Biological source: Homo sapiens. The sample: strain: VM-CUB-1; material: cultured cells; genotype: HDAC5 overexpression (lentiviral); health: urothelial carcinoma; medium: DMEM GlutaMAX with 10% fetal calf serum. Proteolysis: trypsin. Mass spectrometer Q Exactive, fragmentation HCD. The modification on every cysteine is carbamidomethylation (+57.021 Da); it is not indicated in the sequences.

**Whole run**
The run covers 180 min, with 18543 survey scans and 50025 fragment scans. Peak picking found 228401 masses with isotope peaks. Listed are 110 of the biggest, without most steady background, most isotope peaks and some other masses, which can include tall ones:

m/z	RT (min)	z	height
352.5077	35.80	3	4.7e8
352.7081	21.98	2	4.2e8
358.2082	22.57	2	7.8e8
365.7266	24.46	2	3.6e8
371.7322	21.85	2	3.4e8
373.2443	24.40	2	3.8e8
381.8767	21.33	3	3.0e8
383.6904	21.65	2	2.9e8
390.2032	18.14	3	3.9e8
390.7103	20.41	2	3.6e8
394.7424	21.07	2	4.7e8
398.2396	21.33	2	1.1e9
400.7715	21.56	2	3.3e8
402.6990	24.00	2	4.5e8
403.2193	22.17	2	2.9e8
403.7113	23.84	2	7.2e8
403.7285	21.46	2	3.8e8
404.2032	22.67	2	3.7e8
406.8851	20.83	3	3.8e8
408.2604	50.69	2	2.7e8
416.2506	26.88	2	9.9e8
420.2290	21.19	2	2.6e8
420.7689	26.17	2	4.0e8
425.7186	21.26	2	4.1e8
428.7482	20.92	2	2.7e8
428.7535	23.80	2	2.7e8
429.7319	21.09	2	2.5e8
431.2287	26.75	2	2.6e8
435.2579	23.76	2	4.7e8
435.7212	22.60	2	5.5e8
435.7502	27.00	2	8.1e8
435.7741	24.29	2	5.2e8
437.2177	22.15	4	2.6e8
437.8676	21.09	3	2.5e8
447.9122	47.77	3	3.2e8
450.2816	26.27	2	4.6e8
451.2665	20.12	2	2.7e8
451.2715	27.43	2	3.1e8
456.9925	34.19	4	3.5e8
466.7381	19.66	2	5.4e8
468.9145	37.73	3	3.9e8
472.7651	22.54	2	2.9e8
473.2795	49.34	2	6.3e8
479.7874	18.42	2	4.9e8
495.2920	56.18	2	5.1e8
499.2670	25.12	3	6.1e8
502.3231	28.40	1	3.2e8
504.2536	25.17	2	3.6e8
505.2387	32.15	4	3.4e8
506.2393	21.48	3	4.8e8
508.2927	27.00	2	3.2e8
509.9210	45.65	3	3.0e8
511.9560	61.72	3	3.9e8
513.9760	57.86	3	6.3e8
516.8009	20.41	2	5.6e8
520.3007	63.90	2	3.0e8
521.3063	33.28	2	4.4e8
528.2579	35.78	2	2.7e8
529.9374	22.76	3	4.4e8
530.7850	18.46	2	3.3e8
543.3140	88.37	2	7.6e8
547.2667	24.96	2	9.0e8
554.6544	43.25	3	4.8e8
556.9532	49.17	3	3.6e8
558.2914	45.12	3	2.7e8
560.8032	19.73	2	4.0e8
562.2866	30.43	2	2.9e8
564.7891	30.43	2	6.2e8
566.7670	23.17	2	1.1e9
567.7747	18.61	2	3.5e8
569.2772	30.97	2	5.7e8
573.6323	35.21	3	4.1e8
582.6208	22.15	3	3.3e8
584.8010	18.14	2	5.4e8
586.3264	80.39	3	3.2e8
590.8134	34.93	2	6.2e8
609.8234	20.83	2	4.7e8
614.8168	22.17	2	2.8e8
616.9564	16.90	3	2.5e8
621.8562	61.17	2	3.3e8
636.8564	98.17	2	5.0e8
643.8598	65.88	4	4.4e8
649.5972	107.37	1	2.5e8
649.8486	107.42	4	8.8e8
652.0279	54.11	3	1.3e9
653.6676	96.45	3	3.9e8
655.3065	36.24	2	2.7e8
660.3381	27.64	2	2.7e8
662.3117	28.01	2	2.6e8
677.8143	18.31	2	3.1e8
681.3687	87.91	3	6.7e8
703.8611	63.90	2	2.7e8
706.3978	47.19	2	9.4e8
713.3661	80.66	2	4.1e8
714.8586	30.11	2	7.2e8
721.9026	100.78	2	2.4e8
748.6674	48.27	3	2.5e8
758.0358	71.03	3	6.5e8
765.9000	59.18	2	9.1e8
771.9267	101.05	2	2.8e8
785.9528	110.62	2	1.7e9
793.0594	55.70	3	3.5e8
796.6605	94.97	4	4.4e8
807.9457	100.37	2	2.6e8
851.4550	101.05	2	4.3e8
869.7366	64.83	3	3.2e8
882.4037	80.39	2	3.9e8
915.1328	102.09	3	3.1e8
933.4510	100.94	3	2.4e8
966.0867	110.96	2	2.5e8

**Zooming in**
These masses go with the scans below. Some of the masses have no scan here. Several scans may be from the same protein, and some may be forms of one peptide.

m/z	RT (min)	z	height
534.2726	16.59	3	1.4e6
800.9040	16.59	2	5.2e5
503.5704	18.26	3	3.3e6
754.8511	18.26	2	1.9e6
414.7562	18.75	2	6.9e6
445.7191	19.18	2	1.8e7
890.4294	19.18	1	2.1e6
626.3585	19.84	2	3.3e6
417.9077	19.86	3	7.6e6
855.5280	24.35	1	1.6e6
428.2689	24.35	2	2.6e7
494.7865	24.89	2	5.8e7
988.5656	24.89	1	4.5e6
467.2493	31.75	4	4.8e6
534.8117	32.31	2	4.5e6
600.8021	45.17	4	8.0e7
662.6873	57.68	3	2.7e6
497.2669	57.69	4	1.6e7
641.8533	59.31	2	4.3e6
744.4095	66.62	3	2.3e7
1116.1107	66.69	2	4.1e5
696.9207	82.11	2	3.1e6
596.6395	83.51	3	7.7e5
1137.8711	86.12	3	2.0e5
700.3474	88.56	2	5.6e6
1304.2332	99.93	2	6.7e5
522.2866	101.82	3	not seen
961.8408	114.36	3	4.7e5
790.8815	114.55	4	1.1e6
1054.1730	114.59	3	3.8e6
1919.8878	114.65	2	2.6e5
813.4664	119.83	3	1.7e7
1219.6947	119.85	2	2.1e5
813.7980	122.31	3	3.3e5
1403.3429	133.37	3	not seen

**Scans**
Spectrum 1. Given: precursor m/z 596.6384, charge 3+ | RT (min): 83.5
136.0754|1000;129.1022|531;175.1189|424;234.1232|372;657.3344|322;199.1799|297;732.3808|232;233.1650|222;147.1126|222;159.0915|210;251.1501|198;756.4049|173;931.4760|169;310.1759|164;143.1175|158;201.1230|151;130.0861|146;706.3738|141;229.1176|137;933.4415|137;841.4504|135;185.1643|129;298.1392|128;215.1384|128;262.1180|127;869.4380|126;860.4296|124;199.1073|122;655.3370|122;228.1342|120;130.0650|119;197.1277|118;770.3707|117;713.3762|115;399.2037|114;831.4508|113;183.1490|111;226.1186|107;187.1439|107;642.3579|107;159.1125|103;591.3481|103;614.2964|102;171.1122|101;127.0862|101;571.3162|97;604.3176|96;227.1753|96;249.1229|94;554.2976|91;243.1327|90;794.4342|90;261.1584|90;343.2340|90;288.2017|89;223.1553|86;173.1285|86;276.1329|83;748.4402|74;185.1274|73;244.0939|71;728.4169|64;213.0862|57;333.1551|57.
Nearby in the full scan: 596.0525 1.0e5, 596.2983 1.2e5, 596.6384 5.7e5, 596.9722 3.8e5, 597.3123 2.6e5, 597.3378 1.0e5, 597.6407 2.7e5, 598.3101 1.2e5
Interpretation: HLFTTGVVYDTFM[Oxidation]LK
Est. probability: 99%
Assignments:
136.0754	immonium Y
129.1022	y1-H2O
657.3344	b6
147.1126	y1
251.1501	b2
756.4049	b7
130.0861	y1-NH3
706.3738	y6-CH4SO
933.4415	y7
869.4380	y7-CH4SO
655.3370	y5
770.3707	y6
591.3481	y5-CH4SO
554.2976	y4
343.2340	y3-CH4SO
223.1553	a2
Probable second peptide in the scan: RSVLDAAQIVGLNCLR/3 at m/z 595.66, with y1 175.1189, y2 288.2017, b5 571.3162, b6 642.3579, y6 732.3808, y7 831.4508, b8 841.4504

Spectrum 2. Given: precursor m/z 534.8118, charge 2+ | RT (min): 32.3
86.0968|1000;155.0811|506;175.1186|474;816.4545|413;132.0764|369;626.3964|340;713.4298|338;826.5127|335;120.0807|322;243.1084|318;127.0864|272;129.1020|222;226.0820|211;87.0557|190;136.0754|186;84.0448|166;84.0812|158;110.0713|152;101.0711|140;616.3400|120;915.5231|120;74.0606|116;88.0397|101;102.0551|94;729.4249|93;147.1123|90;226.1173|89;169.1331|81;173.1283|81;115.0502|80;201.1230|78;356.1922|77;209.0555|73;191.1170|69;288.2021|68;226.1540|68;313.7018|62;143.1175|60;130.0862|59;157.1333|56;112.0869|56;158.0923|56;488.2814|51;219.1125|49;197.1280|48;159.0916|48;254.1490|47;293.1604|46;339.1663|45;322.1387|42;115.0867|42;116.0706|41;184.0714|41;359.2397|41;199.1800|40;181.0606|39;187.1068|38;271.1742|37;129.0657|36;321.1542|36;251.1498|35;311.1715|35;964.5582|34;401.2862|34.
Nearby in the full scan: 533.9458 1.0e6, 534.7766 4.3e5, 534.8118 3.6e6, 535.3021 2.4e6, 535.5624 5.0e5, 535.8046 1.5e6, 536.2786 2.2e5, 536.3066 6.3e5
Interpretation: NQLSPQLLR
Est. probability: 99%
Assignments:
86.0968	immonium L/I
175.1186	y1
626.3964	y5
713.4298	y6
826.5127	y7
243.1084	b2
226.0820	b2-NH3
87.0557	a1
84.0448	immonium Q-NH3
101.0711	immonium Q
226.1173	internal-PQ
173.1283	internal-LS-CO
201.1230	internal-LS
356.1922	b3
288.2021	y2
313.7018	y5²⁺
112.0869	immonium R-NH3
158.0923	y1-NH3
339.1663	b3-NH3
271.1742	y2-NH3
401.2862	y3

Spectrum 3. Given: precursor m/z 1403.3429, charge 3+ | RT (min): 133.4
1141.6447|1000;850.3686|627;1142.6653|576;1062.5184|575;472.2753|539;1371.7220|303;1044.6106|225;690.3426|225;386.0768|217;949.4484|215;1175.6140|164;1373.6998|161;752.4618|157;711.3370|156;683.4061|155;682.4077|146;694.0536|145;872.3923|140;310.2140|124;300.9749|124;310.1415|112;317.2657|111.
Interpretation: GLQLTESTLSALEELVN[Deamidated]VSCEEVDGCPVILVCGSQDVGK via the M+2 peak
Est. probability: 35%
Other possibilities: GLQLTESTLSALEELVNVSCEEVDGCPVILVCGSQDVGK via the M+3 peak (10%); GLQ[Deamidated]LTESTLSALEELVNVSCEEVDGCPVILVCGSQDVGK via the M+2 peak (10%)
Deamidation and a 13C precursor both add about 1 Da.
Assignments for the leading candidate:
850.3686	y8
1062.5184	y10
1371.7220	y13
690.3426	y7
949.4484	y9
1175.6140	y11
310.2140	internal-PVI

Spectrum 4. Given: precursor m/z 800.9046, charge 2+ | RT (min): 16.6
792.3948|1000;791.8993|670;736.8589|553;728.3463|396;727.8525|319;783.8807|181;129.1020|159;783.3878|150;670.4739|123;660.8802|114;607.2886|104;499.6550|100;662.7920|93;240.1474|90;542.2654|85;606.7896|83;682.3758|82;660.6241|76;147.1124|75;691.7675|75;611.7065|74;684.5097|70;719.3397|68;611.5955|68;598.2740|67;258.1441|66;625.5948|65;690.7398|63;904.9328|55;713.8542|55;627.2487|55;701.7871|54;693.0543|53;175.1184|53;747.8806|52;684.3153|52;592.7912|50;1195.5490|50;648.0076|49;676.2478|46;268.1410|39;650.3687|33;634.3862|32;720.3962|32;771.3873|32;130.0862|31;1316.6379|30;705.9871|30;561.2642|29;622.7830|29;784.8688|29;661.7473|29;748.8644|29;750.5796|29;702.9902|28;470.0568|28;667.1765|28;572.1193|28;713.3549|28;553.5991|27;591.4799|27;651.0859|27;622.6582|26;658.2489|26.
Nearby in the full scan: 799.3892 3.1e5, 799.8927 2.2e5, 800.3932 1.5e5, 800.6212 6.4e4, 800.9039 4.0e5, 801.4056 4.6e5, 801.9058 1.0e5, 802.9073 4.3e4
Interpretation: QREQQRQEELEK
Est. probability: 90%
Assignments:
792.3948	p-NH3²⁺
791.8993	p-H2O²⁺
727.8525	b11²⁺
129.1020	y1-H2O
607.2886	b9²⁺ 13C
542.2654	b4
606.7896	b9²⁺
147.1124	y1
719.3397	b11-NH3²⁺
598.2740	b9-NH3²⁺
258.1441	y2-H2O
1195.5490	b9-NH3
268.1410	b2-NH3
130.0862	y1-NH3
1316.6379	y10

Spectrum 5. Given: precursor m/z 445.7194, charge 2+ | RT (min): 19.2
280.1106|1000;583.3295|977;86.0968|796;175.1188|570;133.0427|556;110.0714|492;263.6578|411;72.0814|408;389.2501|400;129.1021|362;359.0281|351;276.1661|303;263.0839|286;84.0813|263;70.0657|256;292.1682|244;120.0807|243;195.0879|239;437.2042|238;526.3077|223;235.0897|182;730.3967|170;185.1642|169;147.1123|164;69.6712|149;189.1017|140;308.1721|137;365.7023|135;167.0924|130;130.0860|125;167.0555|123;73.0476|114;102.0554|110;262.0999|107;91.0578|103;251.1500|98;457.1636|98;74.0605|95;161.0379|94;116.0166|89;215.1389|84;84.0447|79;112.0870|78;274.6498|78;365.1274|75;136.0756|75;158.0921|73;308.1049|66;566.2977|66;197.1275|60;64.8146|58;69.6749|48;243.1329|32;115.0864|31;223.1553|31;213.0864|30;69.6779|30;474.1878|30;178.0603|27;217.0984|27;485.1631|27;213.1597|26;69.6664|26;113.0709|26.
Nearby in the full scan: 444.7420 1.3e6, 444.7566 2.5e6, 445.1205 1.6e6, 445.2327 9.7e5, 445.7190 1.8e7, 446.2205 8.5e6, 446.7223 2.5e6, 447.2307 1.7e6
Interpretation: CFGHLTR
Est. probability: 99%
Assignments:
280.1106	a2
583.3295	y5
86.0968	immonium L/I
175.1188	y1
133.0427	a1
110.0714	immonium H
263.6578	y4²⁺
389.2501	y3
276.1661	y2
292.1682	y5²⁺
120.0807	immonium F
195.0879	internal-GH
437.2042	p-NH3²⁺
526.3077	y4
730.3967	y6
308.1721	internal-GHL
365.7023	y6²⁺
167.0924	internal-GH-CO
251.1500	internal-HL
74.0605	immonium T
215.1389	internal-LT
112.0870	immonium R-NH3
365.1274	b3
158.0921	y1-NH3
308.1049	b2
566.2977	y5-NH3
197.1275	internal-LT-H2O
223.1553	internal-HL-CO

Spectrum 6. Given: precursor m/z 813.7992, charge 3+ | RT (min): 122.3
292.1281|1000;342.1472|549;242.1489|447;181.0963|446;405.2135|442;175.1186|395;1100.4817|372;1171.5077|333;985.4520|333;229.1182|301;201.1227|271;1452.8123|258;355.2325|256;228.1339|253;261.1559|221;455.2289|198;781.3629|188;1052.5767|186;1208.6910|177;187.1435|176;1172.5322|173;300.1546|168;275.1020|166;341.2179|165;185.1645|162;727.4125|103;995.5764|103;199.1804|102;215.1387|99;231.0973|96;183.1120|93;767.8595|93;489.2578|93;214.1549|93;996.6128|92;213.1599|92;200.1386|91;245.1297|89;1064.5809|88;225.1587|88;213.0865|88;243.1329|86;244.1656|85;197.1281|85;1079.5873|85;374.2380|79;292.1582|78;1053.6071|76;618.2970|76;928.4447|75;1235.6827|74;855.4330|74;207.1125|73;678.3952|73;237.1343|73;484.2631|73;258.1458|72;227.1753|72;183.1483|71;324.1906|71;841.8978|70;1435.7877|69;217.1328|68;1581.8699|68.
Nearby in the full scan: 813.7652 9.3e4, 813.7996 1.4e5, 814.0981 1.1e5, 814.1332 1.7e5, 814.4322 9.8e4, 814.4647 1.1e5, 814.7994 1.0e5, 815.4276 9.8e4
Interpretation: YQLLQLVEPFGVISN[Deamidated]HLILNK
Est. probability: 75%
Assignments:
292.1281	b2
405.2135	b3
1452.8123	y13
355.2325	internal-QLL
261.1559	y2
1208.6910	y11
275.1020	b2-NH3
341.2179	internal-QLV
244.1656	y4²⁺
374.2380	y3
678.3952	y12²⁺
1435.7877	y13-NH3
1581.8699	y14

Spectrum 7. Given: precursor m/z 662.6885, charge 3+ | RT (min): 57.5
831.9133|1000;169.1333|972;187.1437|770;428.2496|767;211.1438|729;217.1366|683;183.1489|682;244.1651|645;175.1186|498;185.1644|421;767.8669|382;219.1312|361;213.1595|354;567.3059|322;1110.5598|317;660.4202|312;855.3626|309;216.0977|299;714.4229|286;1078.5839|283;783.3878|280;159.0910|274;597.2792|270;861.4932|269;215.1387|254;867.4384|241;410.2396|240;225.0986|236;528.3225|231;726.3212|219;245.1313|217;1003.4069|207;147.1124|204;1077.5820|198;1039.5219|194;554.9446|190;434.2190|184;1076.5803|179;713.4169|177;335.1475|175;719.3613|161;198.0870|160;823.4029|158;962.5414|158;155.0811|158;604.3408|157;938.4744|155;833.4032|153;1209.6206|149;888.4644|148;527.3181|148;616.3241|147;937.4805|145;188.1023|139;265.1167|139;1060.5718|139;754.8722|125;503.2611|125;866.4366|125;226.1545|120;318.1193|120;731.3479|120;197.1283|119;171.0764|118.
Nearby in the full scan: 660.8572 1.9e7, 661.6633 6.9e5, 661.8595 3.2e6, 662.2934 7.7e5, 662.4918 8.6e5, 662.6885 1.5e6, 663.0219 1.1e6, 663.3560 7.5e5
Interpretation: LPLPGPYDSRDDFPLRK
Est. probability: 90%
Assignments:
831.9133	y14²⁺
211.1438	b2
183.1489	a2
567.3059	y9²⁺
660.4202	y5
783.3878	y13²⁺
147.1124	y1
554.9446	y14³⁺
823.4029	y14-NH3²⁺
888.4644	y15²⁺
754.8722	y12²⁺

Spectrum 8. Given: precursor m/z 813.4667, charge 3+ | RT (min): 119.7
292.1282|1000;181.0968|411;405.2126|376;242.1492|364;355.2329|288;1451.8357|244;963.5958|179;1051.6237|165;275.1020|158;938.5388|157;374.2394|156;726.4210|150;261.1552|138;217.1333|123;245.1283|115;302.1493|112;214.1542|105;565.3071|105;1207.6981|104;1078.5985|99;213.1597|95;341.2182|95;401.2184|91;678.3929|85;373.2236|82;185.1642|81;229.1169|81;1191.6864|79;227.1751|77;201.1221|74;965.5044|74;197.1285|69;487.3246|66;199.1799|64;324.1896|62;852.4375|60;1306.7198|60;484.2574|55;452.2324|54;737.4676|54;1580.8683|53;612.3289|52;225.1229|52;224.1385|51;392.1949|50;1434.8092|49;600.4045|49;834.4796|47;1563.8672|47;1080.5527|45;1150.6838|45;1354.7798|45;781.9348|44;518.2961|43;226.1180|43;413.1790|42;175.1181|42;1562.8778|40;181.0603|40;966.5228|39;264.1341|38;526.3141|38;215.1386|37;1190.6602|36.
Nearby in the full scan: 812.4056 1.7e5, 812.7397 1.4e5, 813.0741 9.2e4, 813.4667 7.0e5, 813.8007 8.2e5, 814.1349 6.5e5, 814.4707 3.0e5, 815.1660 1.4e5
Interpretation: YQLLQLVEPFGVISNHLILNK
Est. probability: 99%
Assignments:
292.1282	b2
405.2126	b3
242.1492	internal-QL
355.2329	internal-QLL
1451.8357	y13
1051.6237	y9
275.1020	b2-NH3
938.5388	y8
374.2394	y3
726.4210	y13²⁺
261.1552	y2
217.1333	internal-PF-CO
245.1283	internal-PF
302.1493	internal-PFG
214.1542	internal-QL-CO
213.1597	internal-LV
341.2182	internal-QLV
401.2184	internal-PFGV
185.1642	internal-LV-CO
229.1169	internal-VE
227.1751	internal-LL
201.1221	internal-IS
487.3246	y4
199.1799	internal-LL-CO
737.4676	y6
1580.8683	y14
1434.8092	y13-NH3
600.4045	y5
834.4796	y7-NH3
1150.6838	y10
1354.7798	y12
781.9348	y14-H2O²⁺
518.2961	b4
1562.8778	y14-H2O
264.1341	a2
526.3141	y9²⁺

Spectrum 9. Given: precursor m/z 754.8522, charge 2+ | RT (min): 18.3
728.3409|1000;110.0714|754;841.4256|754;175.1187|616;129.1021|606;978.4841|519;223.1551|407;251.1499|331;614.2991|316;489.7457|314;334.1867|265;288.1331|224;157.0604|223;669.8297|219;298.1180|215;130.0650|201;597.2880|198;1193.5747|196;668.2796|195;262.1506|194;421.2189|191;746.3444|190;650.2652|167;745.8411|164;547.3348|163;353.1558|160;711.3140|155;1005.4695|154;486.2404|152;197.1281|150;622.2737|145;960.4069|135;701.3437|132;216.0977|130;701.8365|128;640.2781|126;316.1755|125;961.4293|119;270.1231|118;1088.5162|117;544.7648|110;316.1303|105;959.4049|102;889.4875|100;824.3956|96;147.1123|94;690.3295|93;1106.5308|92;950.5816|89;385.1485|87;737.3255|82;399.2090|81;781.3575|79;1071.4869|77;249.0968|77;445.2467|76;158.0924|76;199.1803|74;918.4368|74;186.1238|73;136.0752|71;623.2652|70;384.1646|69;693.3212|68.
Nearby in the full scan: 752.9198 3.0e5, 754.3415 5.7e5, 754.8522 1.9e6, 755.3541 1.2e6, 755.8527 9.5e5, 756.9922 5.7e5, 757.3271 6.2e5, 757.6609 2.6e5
Interpretation: EWSQHINGASHSR
Est. probability: 99%
Assignments:
728.3409	y7
110.0714	immonium H
841.4256	y8
175.1187	y1
978.4841	y9
223.1551	internal-HI-CO
251.1499	internal-HI
614.2991	y6
489.7457	y9²⁺
288.1331	a2
298.1180	b2-H2O
597.2880	y11²⁺
1193.5747	y11
668.2796	b5
262.1506	y2
421.2189	y8²⁺
746.3444	p-NH3²⁺
650.2652	b5-H2O
745.8411	p-H2O²⁺
353.1558	internal-SQH
711.3140	y7-NH3
486.2404	y4
216.0977	internal-SQ
640.2781	a5
544.7648	y10-H2O²⁺
316.1303	b2
824.3956	y8-NH3
690.3295	y12²⁺
385.1485	b3-H2O
399.2090	y3
781.3575	b6
158.0924	y1-NH3

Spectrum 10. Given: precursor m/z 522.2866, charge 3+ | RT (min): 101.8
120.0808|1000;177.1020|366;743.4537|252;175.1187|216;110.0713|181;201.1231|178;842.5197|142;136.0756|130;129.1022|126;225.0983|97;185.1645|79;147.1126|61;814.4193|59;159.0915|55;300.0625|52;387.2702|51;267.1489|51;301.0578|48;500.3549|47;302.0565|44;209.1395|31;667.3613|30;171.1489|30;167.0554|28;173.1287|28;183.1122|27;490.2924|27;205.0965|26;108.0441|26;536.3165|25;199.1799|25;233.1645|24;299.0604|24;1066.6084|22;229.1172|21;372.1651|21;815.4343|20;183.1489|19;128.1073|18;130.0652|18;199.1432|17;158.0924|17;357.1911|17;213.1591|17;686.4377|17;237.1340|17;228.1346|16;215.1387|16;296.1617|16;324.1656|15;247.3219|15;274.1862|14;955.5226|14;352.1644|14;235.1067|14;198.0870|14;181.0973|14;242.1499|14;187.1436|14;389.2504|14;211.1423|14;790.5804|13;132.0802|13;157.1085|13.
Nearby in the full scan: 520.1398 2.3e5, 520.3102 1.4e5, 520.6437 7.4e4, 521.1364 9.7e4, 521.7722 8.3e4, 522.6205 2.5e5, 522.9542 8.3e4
Interpretation: GFFFSHVGWLLVR
Est. probability: 99%
Assignments:
120.0808	immonium F
177.1020	a2
743.4537	y6
175.1187	y1
110.0713	immonium H
842.5197	y7
225.0983	internal-SH
185.1645	internal-LV-CO
159.0915	immonium W
387.2702	y3
500.3549	y4
209.1395	internal-HV-CO
490.2924	y8²⁺
205.0965	b2
1066.6084	y9
372.1651	internal-FSH
158.0924	y1-NH3
357.1911	internal-GWL
213.1591	internal-LV
686.4377	y5
237.1340	internal-HV
324.1656	a3
274.1862	y2
352.1644	b3
235.1067	internal-FS
157.1085	y1-H2O

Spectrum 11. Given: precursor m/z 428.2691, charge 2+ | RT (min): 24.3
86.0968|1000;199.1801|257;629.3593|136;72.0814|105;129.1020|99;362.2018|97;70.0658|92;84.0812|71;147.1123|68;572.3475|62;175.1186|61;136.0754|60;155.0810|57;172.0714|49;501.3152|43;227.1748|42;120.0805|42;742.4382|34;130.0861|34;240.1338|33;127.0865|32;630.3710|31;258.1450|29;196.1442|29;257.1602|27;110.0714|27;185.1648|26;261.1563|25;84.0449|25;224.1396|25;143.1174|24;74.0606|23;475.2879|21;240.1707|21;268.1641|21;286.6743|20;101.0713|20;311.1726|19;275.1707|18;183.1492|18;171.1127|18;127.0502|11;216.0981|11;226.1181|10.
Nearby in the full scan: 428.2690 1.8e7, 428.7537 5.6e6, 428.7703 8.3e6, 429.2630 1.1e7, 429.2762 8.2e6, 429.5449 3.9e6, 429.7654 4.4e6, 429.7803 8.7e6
Interpretation: LLGPISQK
Est. probability: 99%
Assignments:
86.0968	immonium L/I
199.1801	a2
629.3593	y6
129.1020	y1-H2O
362.2018	y3
70.0658	immonium P
84.0812	immonium K-NH3
147.1123	y1
155.0810	internal-GP
227.1748	b2
742.4382	y7
130.0861	y1-NH3
127.0865	internal-GP-CO
258.1450	y2-NH3
257.1602	y2-H2O
84.0449	immonium Q-NH3
143.1174	internal-LG-CO
475.2879	y4
268.1641	internal-LGP
286.6743	y5²⁺
101.0713	immonium Q
275.1707	y2
171.1127	internal-LG
216.0981	internal-SQ

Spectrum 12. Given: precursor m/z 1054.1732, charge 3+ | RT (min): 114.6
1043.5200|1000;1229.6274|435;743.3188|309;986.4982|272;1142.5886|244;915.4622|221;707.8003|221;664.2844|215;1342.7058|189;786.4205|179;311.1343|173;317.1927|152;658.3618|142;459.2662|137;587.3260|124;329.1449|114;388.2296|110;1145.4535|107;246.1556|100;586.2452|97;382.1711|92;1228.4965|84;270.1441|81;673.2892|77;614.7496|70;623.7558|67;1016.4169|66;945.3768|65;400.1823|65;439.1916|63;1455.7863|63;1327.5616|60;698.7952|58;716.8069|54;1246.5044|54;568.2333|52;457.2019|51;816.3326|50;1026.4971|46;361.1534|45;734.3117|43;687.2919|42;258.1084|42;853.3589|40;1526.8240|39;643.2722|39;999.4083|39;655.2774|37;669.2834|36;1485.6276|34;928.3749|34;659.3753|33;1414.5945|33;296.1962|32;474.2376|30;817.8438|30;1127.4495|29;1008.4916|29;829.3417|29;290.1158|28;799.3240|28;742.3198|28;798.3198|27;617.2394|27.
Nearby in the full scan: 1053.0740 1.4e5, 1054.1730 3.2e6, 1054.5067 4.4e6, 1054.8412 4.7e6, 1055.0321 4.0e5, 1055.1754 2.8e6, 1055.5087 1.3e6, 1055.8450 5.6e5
Interpretation: EAQAGETEEAETVSAMALLSVGAEQAQAAAAR
Est. probability: 99%
Assignments:
1043.5200	y11
1229.6274	y13
986.4982	y10
1142.5886	y12
915.4622	y9
1342.7058	y14
786.4205	y8
311.1343	b3-H2O
317.1927	y3
658.3618	y7
459.2662	y5
587.3260	y6
329.1449	b3
388.2296	y4
1145.4535	b11
246.1556	y2
586.2452	b6
382.1711	b4-H2O
1228.4965	b12-H2O
1016.4169	b10
945.3768	b9
400.1823	b4
439.1916	b5-H2O
1455.7863	y15
1327.5616	b13-H2O
1246.5044	b12
568.2333	b6-H2O
457.2019	b5
816.3326	b8
1026.4971	y11-NH3
361.1534	internal-SAMA
687.2919	b7
258.1084	internal-EQ
1526.8240	y16
669.2834	b7-H2O
1485.6276	b15-H2O
1414.5945	b14-H2O
1127.4495	b11-H2O
290.1158	internal-SAM
799.3240	b8-H2O 13C
798.3198	b8-H2O

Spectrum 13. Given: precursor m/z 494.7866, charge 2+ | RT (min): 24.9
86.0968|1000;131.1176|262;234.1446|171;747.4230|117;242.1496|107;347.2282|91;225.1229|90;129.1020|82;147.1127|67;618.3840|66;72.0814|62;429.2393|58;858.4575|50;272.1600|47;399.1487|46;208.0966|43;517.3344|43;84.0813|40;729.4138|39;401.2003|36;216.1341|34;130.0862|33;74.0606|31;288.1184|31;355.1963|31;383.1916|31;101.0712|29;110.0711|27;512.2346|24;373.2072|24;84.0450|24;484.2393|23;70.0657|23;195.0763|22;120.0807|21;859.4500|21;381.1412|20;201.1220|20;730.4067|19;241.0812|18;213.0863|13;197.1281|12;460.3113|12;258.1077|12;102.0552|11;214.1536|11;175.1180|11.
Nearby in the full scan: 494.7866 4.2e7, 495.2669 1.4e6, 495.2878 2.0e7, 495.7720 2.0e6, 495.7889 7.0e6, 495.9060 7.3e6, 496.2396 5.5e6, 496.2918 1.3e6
Interpretation: LQETGLLSK
Est. probability: 99%
Assignments:
86.0968	immonium L/I
234.1446	y2
747.4230	y7
242.1496	b2
347.2282	y3
225.1229	b2-NH3
129.1020	y1-H2O
147.1127	y1
618.3840	y6
429.2393	y8-H2O²⁺
858.4575	y8-NH3
272.1600	internal-TGL
517.3344	y5
84.0813	immonium K-NH3
729.4138	y7-H2O
401.2003	internal-ETGL
216.1341	y2-H2O
130.0862	y1-NH3
74.0606	immonium T
288.1184	internal-ETG
101.0712	immonium Q
512.2346	b5-NH3
84.0450	immonium E-H2O
201.1220	internal-LS
460.3113	y4
258.1077	internal-QE
102.0552	immonium E
214.1536	a2

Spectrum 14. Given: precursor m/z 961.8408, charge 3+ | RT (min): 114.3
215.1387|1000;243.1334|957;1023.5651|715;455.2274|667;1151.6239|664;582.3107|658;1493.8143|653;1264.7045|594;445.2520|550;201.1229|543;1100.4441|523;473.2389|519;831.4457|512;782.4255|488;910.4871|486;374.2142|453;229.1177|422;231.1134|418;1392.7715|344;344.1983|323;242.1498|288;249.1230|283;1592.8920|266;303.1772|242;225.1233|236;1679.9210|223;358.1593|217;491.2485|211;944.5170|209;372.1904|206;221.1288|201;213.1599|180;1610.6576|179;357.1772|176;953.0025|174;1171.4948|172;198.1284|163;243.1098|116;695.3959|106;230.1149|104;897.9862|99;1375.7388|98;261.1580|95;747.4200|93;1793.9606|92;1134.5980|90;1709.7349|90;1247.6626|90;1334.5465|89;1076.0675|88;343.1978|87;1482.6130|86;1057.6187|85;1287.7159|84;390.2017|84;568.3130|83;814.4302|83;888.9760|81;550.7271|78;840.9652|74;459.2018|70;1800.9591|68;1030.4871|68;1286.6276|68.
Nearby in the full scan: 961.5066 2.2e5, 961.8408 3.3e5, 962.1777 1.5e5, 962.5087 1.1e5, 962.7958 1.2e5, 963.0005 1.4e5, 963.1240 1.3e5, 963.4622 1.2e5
Interpretation: ELFTIEDLQNSVTQLQLQSLHAAQR via the M+1 peak
Est. probability: 85%
Assignments:
215.1387	a2
243.1334	b2
1023.5651	y9
1151.6239	y10
582.3107	y5
1493.8143	y13
1264.7045	y11
445.2520	y4
201.1229	internal-VT
473.2389	b4-H2O
782.4255	y7
910.4871	y8
374.2142	y3
229.1177	internal-DL
231.1134	internal-FT-H2O
1392.7715	y12
242.1498	internal-LQ
249.1230	internal-FT
1592.8920	y14
303.1772	y2
225.1233	b2-H2O
1679.9210	y15
358.1593	internal-IED
491.2485	b4
372.1904	b3-H2O
221.1288	internal-FT-CO
357.1772	internal-DLQ
953.0025	y17-NH3²⁺
243.1098	internal-QN
695.3959	y6
230.1149	internal-TQ
1375.7388	y12-NH3
261.1580	internal-LF
747.4200	y13²⁺
1793.9606	y16
1134.5980	y10-NH3
343.1978	internal-TQL
390.2017	b3
888.9760	y16-NH3²⁺

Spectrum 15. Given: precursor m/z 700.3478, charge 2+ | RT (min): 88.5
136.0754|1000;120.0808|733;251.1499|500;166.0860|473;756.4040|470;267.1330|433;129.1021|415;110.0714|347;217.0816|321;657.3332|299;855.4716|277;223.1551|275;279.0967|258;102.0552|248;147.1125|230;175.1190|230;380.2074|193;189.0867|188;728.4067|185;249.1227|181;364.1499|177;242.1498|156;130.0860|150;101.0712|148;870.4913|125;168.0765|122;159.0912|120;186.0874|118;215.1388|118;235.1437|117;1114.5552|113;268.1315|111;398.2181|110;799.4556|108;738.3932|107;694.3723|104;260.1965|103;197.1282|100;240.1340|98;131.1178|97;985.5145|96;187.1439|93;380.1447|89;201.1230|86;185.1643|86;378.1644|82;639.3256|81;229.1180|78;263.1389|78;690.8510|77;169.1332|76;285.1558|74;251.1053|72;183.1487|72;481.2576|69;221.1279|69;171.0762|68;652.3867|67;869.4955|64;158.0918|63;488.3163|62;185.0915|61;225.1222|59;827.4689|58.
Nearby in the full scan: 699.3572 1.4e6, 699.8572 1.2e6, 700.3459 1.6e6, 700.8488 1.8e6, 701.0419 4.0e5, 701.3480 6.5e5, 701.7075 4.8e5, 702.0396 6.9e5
Relative to scan 1, this peptide measures about 388.21 Da lighter. Recurring here: that scan's b2, b6 and b7. Shifted by that mass: scan 1's y4 to 166.0860 (y1 here), y5 to 267.1330 (y2 here).
Interpretation: HLFTTGVVYDTF
Est. probability: 99%
Assignments:
136.0754	immonium Y
120.0808	immonium F
251.1499	b2
166.0860	y1
756.4040	b7
267.1330	y2
110.0714	immonium H
217.0816	internal-DT
657.3332	b6
855.4716	b8
223.1551	a2
279.0967	internal-YD
380.2074	b3-H2O
189.0867	internal-DT-CO
728.4067	a7
249.1227	y2-H2O
364.1499	y3-H2O
235.1437	internal-VY-CO
398.2181	b3
738.3932	b7-H2O
380.1447	internal-YDT
378.1644	internal-VYD
639.3256	b6-H2O
263.1389	internal-VY
481.2576	b4-H2O

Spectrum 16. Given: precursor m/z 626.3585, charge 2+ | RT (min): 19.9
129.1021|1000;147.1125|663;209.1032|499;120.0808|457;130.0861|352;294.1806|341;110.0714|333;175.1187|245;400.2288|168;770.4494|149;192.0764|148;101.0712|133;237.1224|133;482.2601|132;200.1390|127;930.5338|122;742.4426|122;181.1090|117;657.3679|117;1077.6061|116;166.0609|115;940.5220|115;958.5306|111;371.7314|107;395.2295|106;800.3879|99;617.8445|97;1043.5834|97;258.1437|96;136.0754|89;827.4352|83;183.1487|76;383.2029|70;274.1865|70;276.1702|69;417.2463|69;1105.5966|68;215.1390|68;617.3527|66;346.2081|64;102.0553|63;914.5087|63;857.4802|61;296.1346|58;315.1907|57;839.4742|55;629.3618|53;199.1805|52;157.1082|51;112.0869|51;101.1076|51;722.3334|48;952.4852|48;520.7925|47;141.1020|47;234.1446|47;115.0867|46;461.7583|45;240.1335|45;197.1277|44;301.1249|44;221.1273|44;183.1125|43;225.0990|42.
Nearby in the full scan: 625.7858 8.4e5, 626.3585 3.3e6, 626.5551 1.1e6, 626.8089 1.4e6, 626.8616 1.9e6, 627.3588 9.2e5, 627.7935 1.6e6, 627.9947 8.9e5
Interpretation: RKDGTVISTFK
Est. probability: 99%
Assignments:
129.1021	y1-H2O
147.1125	y1
120.0808	immonium F
130.0861	y1-NH3
294.1806	y2
400.2288	b3
770.4494	b7
482.2601	y4
930.5338	a9
657.3679	b6
1077.6061	a10
940.5220	b9-H2O
958.5306	b9
395.2295	y3
617.8445	p-NH3²⁺
258.1437	internal-GTV
383.2029	b3-NH3
276.1702	y2-H2O
1105.5966	b10
617.3527	p-H2O²⁺
857.4802	b8
839.4742	b8-H2O
112.0869	immonium R-NH3
101.1076	immonium K
240.1335	internal-GTV-H2O

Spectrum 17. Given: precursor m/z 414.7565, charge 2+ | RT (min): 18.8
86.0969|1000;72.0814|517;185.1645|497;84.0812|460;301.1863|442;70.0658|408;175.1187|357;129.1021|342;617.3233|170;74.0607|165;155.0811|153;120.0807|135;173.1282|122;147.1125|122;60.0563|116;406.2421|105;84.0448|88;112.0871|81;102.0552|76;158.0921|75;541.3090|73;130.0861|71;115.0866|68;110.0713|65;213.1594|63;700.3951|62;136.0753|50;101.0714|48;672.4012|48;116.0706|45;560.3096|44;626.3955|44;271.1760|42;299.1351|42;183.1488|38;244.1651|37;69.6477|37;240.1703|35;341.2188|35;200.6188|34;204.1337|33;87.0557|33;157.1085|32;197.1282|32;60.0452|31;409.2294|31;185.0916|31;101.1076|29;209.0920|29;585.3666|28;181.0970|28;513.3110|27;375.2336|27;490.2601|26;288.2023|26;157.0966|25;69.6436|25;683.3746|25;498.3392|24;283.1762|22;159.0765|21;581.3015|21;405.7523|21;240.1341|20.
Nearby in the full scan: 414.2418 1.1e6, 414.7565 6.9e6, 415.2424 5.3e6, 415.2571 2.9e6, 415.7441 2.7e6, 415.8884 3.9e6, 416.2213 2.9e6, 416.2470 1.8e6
Interpretation: RSSPLLR
Est. probability: 95%
Assignments:
86.0969	immonium L/I
70.0658	immonium P
175.1187	y1
406.2421	p-NH3²⁺
112.0871	immonium R-NH3
158.0921	y1-NH3
541.3090	b5
672.4012	y6
271.1760	y2-NH3
157.1085	y1-H2O
60.0452	immonium S
585.3666	y5
513.3110	a5
288.2023	y2
498.3392	y4
405.7523	p-H2O²⁺

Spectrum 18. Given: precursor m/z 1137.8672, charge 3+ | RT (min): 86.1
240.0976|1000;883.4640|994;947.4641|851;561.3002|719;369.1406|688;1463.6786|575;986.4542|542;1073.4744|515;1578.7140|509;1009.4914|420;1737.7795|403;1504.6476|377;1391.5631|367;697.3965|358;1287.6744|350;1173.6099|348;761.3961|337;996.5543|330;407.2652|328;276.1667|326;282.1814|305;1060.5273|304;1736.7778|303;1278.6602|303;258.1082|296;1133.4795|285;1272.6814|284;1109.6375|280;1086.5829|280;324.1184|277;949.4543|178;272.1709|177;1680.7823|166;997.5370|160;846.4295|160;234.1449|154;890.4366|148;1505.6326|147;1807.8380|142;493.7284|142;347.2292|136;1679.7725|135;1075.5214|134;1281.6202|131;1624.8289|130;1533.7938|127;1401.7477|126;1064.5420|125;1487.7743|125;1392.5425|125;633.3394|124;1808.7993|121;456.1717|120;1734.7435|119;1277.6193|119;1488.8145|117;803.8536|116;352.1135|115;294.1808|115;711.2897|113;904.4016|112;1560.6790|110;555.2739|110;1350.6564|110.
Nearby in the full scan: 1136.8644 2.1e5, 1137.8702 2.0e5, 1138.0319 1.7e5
Interpretation: Q[Deamidated]PTTHPEETEEELTEQQEVLLGEGALTM[Oxidation]PR via the M+2 peak
Est. probability: 55%
Other possibilities: QPTTHPEETEEELTEQ[Deamidated]QEVLLGEGALTM[Oxidation]PR via the M+2 peak (10%); QPTTHPEETEEELTEQQ[Deamidated]EVLLGEGALTM[Oxidation]PR via the M+2 peak (10%); QPTTHPEETEEELTEQQEVLLGEGALTM[Oxidation]PR via the M+3 peak (10%)
Deamidation and a 13C precursor both add about 1 Da.
Assignments for the leading candidate:
240.0976	internal-EGA-H2O
883.4640	y9-CH4SO
947.4641	y9
1504.6476	b13-H2O
1391.5631	b12-H2O
697.3965	y7-CH4SO
1173.6099	y11
761.3961	y7
1060.5273	y10
258.1082	internal-EGA
1133.4795	b10-H2O
1272.6814	y12
272.1709	y2
890.4366	y8
1505.6326	b13-NH3
1401.7477	y13
1392.5425	b12-NH3
633.3394	y5
1734.7435	b15-H2O
803.8536	b14-NH3²⁺

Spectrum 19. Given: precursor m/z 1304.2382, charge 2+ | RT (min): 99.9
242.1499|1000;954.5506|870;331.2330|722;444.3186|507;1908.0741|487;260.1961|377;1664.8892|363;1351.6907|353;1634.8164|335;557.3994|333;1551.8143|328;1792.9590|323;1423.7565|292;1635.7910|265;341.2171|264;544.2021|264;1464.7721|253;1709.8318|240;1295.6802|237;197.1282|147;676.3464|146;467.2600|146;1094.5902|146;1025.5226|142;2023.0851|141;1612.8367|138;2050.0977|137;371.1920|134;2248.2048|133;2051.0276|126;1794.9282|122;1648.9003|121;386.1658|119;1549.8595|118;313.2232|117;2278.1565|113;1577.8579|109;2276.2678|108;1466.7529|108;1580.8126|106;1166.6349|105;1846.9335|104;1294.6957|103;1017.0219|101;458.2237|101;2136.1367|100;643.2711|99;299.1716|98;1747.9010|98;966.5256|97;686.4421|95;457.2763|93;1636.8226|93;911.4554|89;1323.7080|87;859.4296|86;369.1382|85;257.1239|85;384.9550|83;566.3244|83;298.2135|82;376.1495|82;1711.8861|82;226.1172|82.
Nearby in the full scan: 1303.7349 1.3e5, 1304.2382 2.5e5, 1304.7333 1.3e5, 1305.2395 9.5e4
Interpretation: GALVGSVDPTLREQQLQQELLALK via the M+1 peak
Est. probability: 99%
Assignments:
242.1499	b3
954.5506	y16²⁺
331.2330	y3
444.3186	y4
1908.0741	y16
260.1961	y2
1664.8892	b16
557.3994	y5
1551.8143	b15
1792.9590	b17
1423.7565	b14
341.2171	b4
1295.6802	b13
467.2600	b6-H2O
1025.5226	b19²⁺
2023.0851	y17
371.1920	internal-QEL
2248.2048	y20-H2O
386.1658	internal-EQQ
313.2232	y3-H2O
2276.2678	b21
1166.6349	b12
1017.0219	b19-NH3²⁺
686.4421	y6
257.1239	internal-QQ
566.3244	b7-H2O
298.2135	internal-LLA

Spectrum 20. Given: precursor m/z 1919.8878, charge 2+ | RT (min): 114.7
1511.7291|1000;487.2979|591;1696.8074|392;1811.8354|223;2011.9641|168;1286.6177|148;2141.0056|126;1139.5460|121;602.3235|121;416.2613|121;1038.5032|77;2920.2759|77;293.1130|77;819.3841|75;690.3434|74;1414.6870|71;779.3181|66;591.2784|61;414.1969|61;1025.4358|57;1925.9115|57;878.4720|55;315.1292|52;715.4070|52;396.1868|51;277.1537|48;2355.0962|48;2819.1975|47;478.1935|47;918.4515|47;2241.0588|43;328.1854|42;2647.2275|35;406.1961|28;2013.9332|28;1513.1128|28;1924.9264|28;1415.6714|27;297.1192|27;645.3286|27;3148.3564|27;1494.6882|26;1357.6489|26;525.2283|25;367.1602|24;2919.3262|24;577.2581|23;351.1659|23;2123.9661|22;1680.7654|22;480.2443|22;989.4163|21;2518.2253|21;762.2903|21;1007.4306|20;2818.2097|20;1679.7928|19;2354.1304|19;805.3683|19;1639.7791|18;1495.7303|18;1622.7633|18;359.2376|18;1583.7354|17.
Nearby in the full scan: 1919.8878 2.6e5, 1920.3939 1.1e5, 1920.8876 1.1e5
Interpretation: IYEGQVEVTGDEYN[Deamidated]VESIDGQPGAFTCYLDAGLAR via the M+1 peak
Est. probability: 70%
Other possibilities: IYEGQVEVTGDEYNVESIDGQPGAFTCYLDAGLAR via the M+2 peak (20%)
Deamidation and a 13C precursor both add about 1 Da.
Assignments for the leading candidate:
1511.7291	y14
487.2979	y5
1696.8074	y16
1811.8354	y17
2011.9641	y19
1286.6177	y11
2141.0056	y20
1139.5460	y10
602.3235	y6
416.2613	y4
1038.5032	y9
2920.2759	y27
293.1130	internal-YE
819.3841	b7
690.3434	b6
1414.6870	y13
591.2784	b5
414.1969	internal-EGQV
878.4720	y8
315.1292	internal-EGQ
715.4070	y7
277.1537	b2
2355.0962	y22
2819.1975	y26
478.1935	internal-YEGQ
918.4515	b8
328.1854	internal-VEV
2647.2275	y24
406.1961	b3
1924.9264	y18
297.1192	internal-EGQ-H2O
3148.3564	y29
1494.6882	y14-NH3
1357.6489	y12
1679.7928	y16-NH3
1639.7791	y15
1622.7633	y15-NH3
359.2376	y3

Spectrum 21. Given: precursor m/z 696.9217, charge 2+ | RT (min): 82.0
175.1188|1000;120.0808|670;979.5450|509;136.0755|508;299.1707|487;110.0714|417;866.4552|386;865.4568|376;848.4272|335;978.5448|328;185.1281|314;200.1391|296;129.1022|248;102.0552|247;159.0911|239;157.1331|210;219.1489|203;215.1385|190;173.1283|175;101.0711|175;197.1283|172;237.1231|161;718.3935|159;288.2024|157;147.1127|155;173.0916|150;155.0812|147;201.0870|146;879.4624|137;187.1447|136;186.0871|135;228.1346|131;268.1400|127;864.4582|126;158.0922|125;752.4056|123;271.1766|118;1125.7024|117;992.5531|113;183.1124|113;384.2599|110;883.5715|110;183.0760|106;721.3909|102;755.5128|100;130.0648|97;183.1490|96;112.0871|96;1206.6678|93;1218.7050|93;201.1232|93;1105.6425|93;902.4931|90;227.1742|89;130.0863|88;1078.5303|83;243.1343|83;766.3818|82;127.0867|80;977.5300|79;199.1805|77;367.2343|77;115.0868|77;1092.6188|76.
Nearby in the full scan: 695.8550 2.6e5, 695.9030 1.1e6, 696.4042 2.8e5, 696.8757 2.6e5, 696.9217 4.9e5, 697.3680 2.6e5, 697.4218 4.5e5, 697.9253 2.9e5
Interpretation: [Gln->pyro-Glu]-QRLEQQLLILR
Est. probability: 99%
Assignments:
175.1188	y1
102.0552	immonium E
101.0711	immonium Q
288.2024	y2
879.4624	b7
268.1400	b2
158.0922	y1-NH3
271.1766	y2-NH3
1125.7024	y9
992.5531	b8
384.2599	y3-NH3
883.5715	y7
755.5128	y6
112.0871	immonium R-NH3
1218.7050	b10
1105.6425	b9
766.3818	b6

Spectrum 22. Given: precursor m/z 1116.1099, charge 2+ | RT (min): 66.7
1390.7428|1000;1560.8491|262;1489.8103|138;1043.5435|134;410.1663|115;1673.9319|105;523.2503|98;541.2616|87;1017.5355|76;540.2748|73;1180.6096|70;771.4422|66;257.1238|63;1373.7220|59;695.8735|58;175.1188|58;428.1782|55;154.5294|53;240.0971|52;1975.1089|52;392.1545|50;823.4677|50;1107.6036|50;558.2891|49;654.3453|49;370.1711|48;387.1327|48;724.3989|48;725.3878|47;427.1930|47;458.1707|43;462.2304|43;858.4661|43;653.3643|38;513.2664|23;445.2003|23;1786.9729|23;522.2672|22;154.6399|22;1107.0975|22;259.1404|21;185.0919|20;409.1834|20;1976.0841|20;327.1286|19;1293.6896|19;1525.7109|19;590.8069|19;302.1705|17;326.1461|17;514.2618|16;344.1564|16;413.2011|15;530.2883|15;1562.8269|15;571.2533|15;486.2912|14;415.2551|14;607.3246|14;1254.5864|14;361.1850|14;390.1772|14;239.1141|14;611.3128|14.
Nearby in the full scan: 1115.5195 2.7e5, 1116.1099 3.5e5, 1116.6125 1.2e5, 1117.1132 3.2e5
Interpretation: QQSTLIAVPLHGQSPLVTGER
Est. probability: 99%
Assignments:
1390.7428	y13
1560.8491	y15
1489.8103	y14
1043.5435	y10
1673.9319	y16
541.2616	b5-NH3
540.2748	b5-H2O
1180.6096	y11
771.4422	y7
257.1238	b2
1373.7220	y13-NH3
695.8735	y13²⁺
175.1188	y1
428.1782	b4-NH3
240.0971	b2-NH3
1975.1089	y19
823.4677	b8-H2O
1107.6036	p-NH3²⁺
558.2891	b5
654.3453	b6-NH3
370.1711	internal-GQSP
724.3989	b7-H2O
725.3878	b7-NH3
427.1930	b4-H2O
462.2304	y4
858.4661	y8
653.3643	b6-H2O
513.2664	y10-H2O²⁺
445.2003	b4
1107.0975	p-H2O²⁺
185.0919	internal-SP
327.1286	b3-NH3
1293.6896	y12
590.8069	y11²⁺
302.1705	internal-STL
326.1461	b3-H2O
344.1564	b3
415.2551	internal-STLI
361.1850	y3
239.1141	b2-H2O

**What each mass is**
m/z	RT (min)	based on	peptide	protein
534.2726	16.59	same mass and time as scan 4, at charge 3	QREQQRQEELEK	HDAC5
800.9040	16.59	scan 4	QREQQRQEELEK	HDAC5
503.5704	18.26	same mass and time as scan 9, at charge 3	EWSQHINGASHSR	MATR3
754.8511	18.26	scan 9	EWSQHINGASHSR	MATR3
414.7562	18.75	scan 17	RSSPLLR	HDAC5 (or a close relative)
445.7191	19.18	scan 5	CFGHLTR	HDAC5
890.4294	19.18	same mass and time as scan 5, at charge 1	CFGHLTR	HDAC5
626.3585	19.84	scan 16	RKDGTVISTFK	HDAC5
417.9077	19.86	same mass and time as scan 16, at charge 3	RKDGTVISTFK	HDAC5
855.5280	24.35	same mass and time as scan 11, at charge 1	LLGPISQK	HDAC5
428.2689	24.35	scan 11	LLGPISQK	HDAC5
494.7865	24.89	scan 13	LQETGLLSK	HDAC5
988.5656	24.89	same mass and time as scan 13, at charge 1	LQETGLLSK	HDAC5
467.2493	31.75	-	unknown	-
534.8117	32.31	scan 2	NQLSPQLLR	ERAL1
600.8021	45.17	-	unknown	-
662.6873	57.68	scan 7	LPLPGPYDSRDDFPLRK	HDAC5
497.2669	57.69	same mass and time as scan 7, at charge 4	LPLPGPYDSRDDFPLRK	HDAC5
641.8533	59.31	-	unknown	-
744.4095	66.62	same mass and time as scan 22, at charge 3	QQSTLIAVPLHGQSPLVTGER	HDAC5
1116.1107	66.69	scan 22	QQSTLIAVPLHGQSPLVTGER	HDAC5
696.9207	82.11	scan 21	[Gln->pyro-Glu]-QRLEQQLLILR	HDAC5
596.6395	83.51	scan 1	HLFTTGVVYDTFM[Oxidation]LK	HDAC5
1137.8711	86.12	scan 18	Q[Deamidated]PTTHPEETEEELTEQQEVLLGEGALTM[Oxidation]PR via the M+2 peak (uncertain)	HDAC5
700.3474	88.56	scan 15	HLFTTGVVYDTF	HDAC5
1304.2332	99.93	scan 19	GALVGSVDPTLREQQLQQELLALK via the M+1 peak	HDAC5
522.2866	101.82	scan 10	GFFFSHVGWLLVR	SCD
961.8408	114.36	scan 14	ELFTIEDLQNSVTQLQLQSLHAAQR via the M+1 peak	ERCC6L
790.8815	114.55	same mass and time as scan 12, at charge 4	EAQAGETEEAETVSAMALLSVGAEQAQAAAAR	HDAC5
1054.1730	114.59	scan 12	EAQAGETEEAETVSAMALLSVGAEQAQAAAAR	HDAC5
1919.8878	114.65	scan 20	IYEGQVEVTGDEYN[Deamidated]VESIDGQPGAFTCYLDAGLAR via the M+1 peak (uncertain)	RPL5
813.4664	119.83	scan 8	YQLLQLVEPFGVISNHLILNK	MATR3
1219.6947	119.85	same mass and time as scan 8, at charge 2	YQLLQLVEPFGVISNHLILNK	MATR3
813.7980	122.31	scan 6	YQLLQLVEPFGVISN[Deamidated]HLILNK (uncertain)	MATR3, if the peptide is right
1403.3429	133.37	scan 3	GLQLTESTLSALEELVN[Deamidated]VSCEEVDGCPVILVCGSQDVGK via the M+2 peak (only a guess)	NOL9, if the peptide is right

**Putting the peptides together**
- Scans 1, 4, 5, 7, 11, 12, 13, 15, 16, 17, 18, 19, 21 and 22: 14 peptides of Histone deacetylase 5 (HDAC5, Q9UQL6). These scans cover residues 61-84, 146-168, 240-256, 277-294, 456-476, 544-573, 679-693, 718-726, 767-774, 982-988 and 1074-1105 of its 1122 residues. 1 of the peptides could also come from a close relative.
- Scans 8 and 9: 2 peptides of Matrin-3 (MATR3, P43243). These scans cover residues 305-317 and 413-433 of its 847 residues. Scan 6 may belong here too.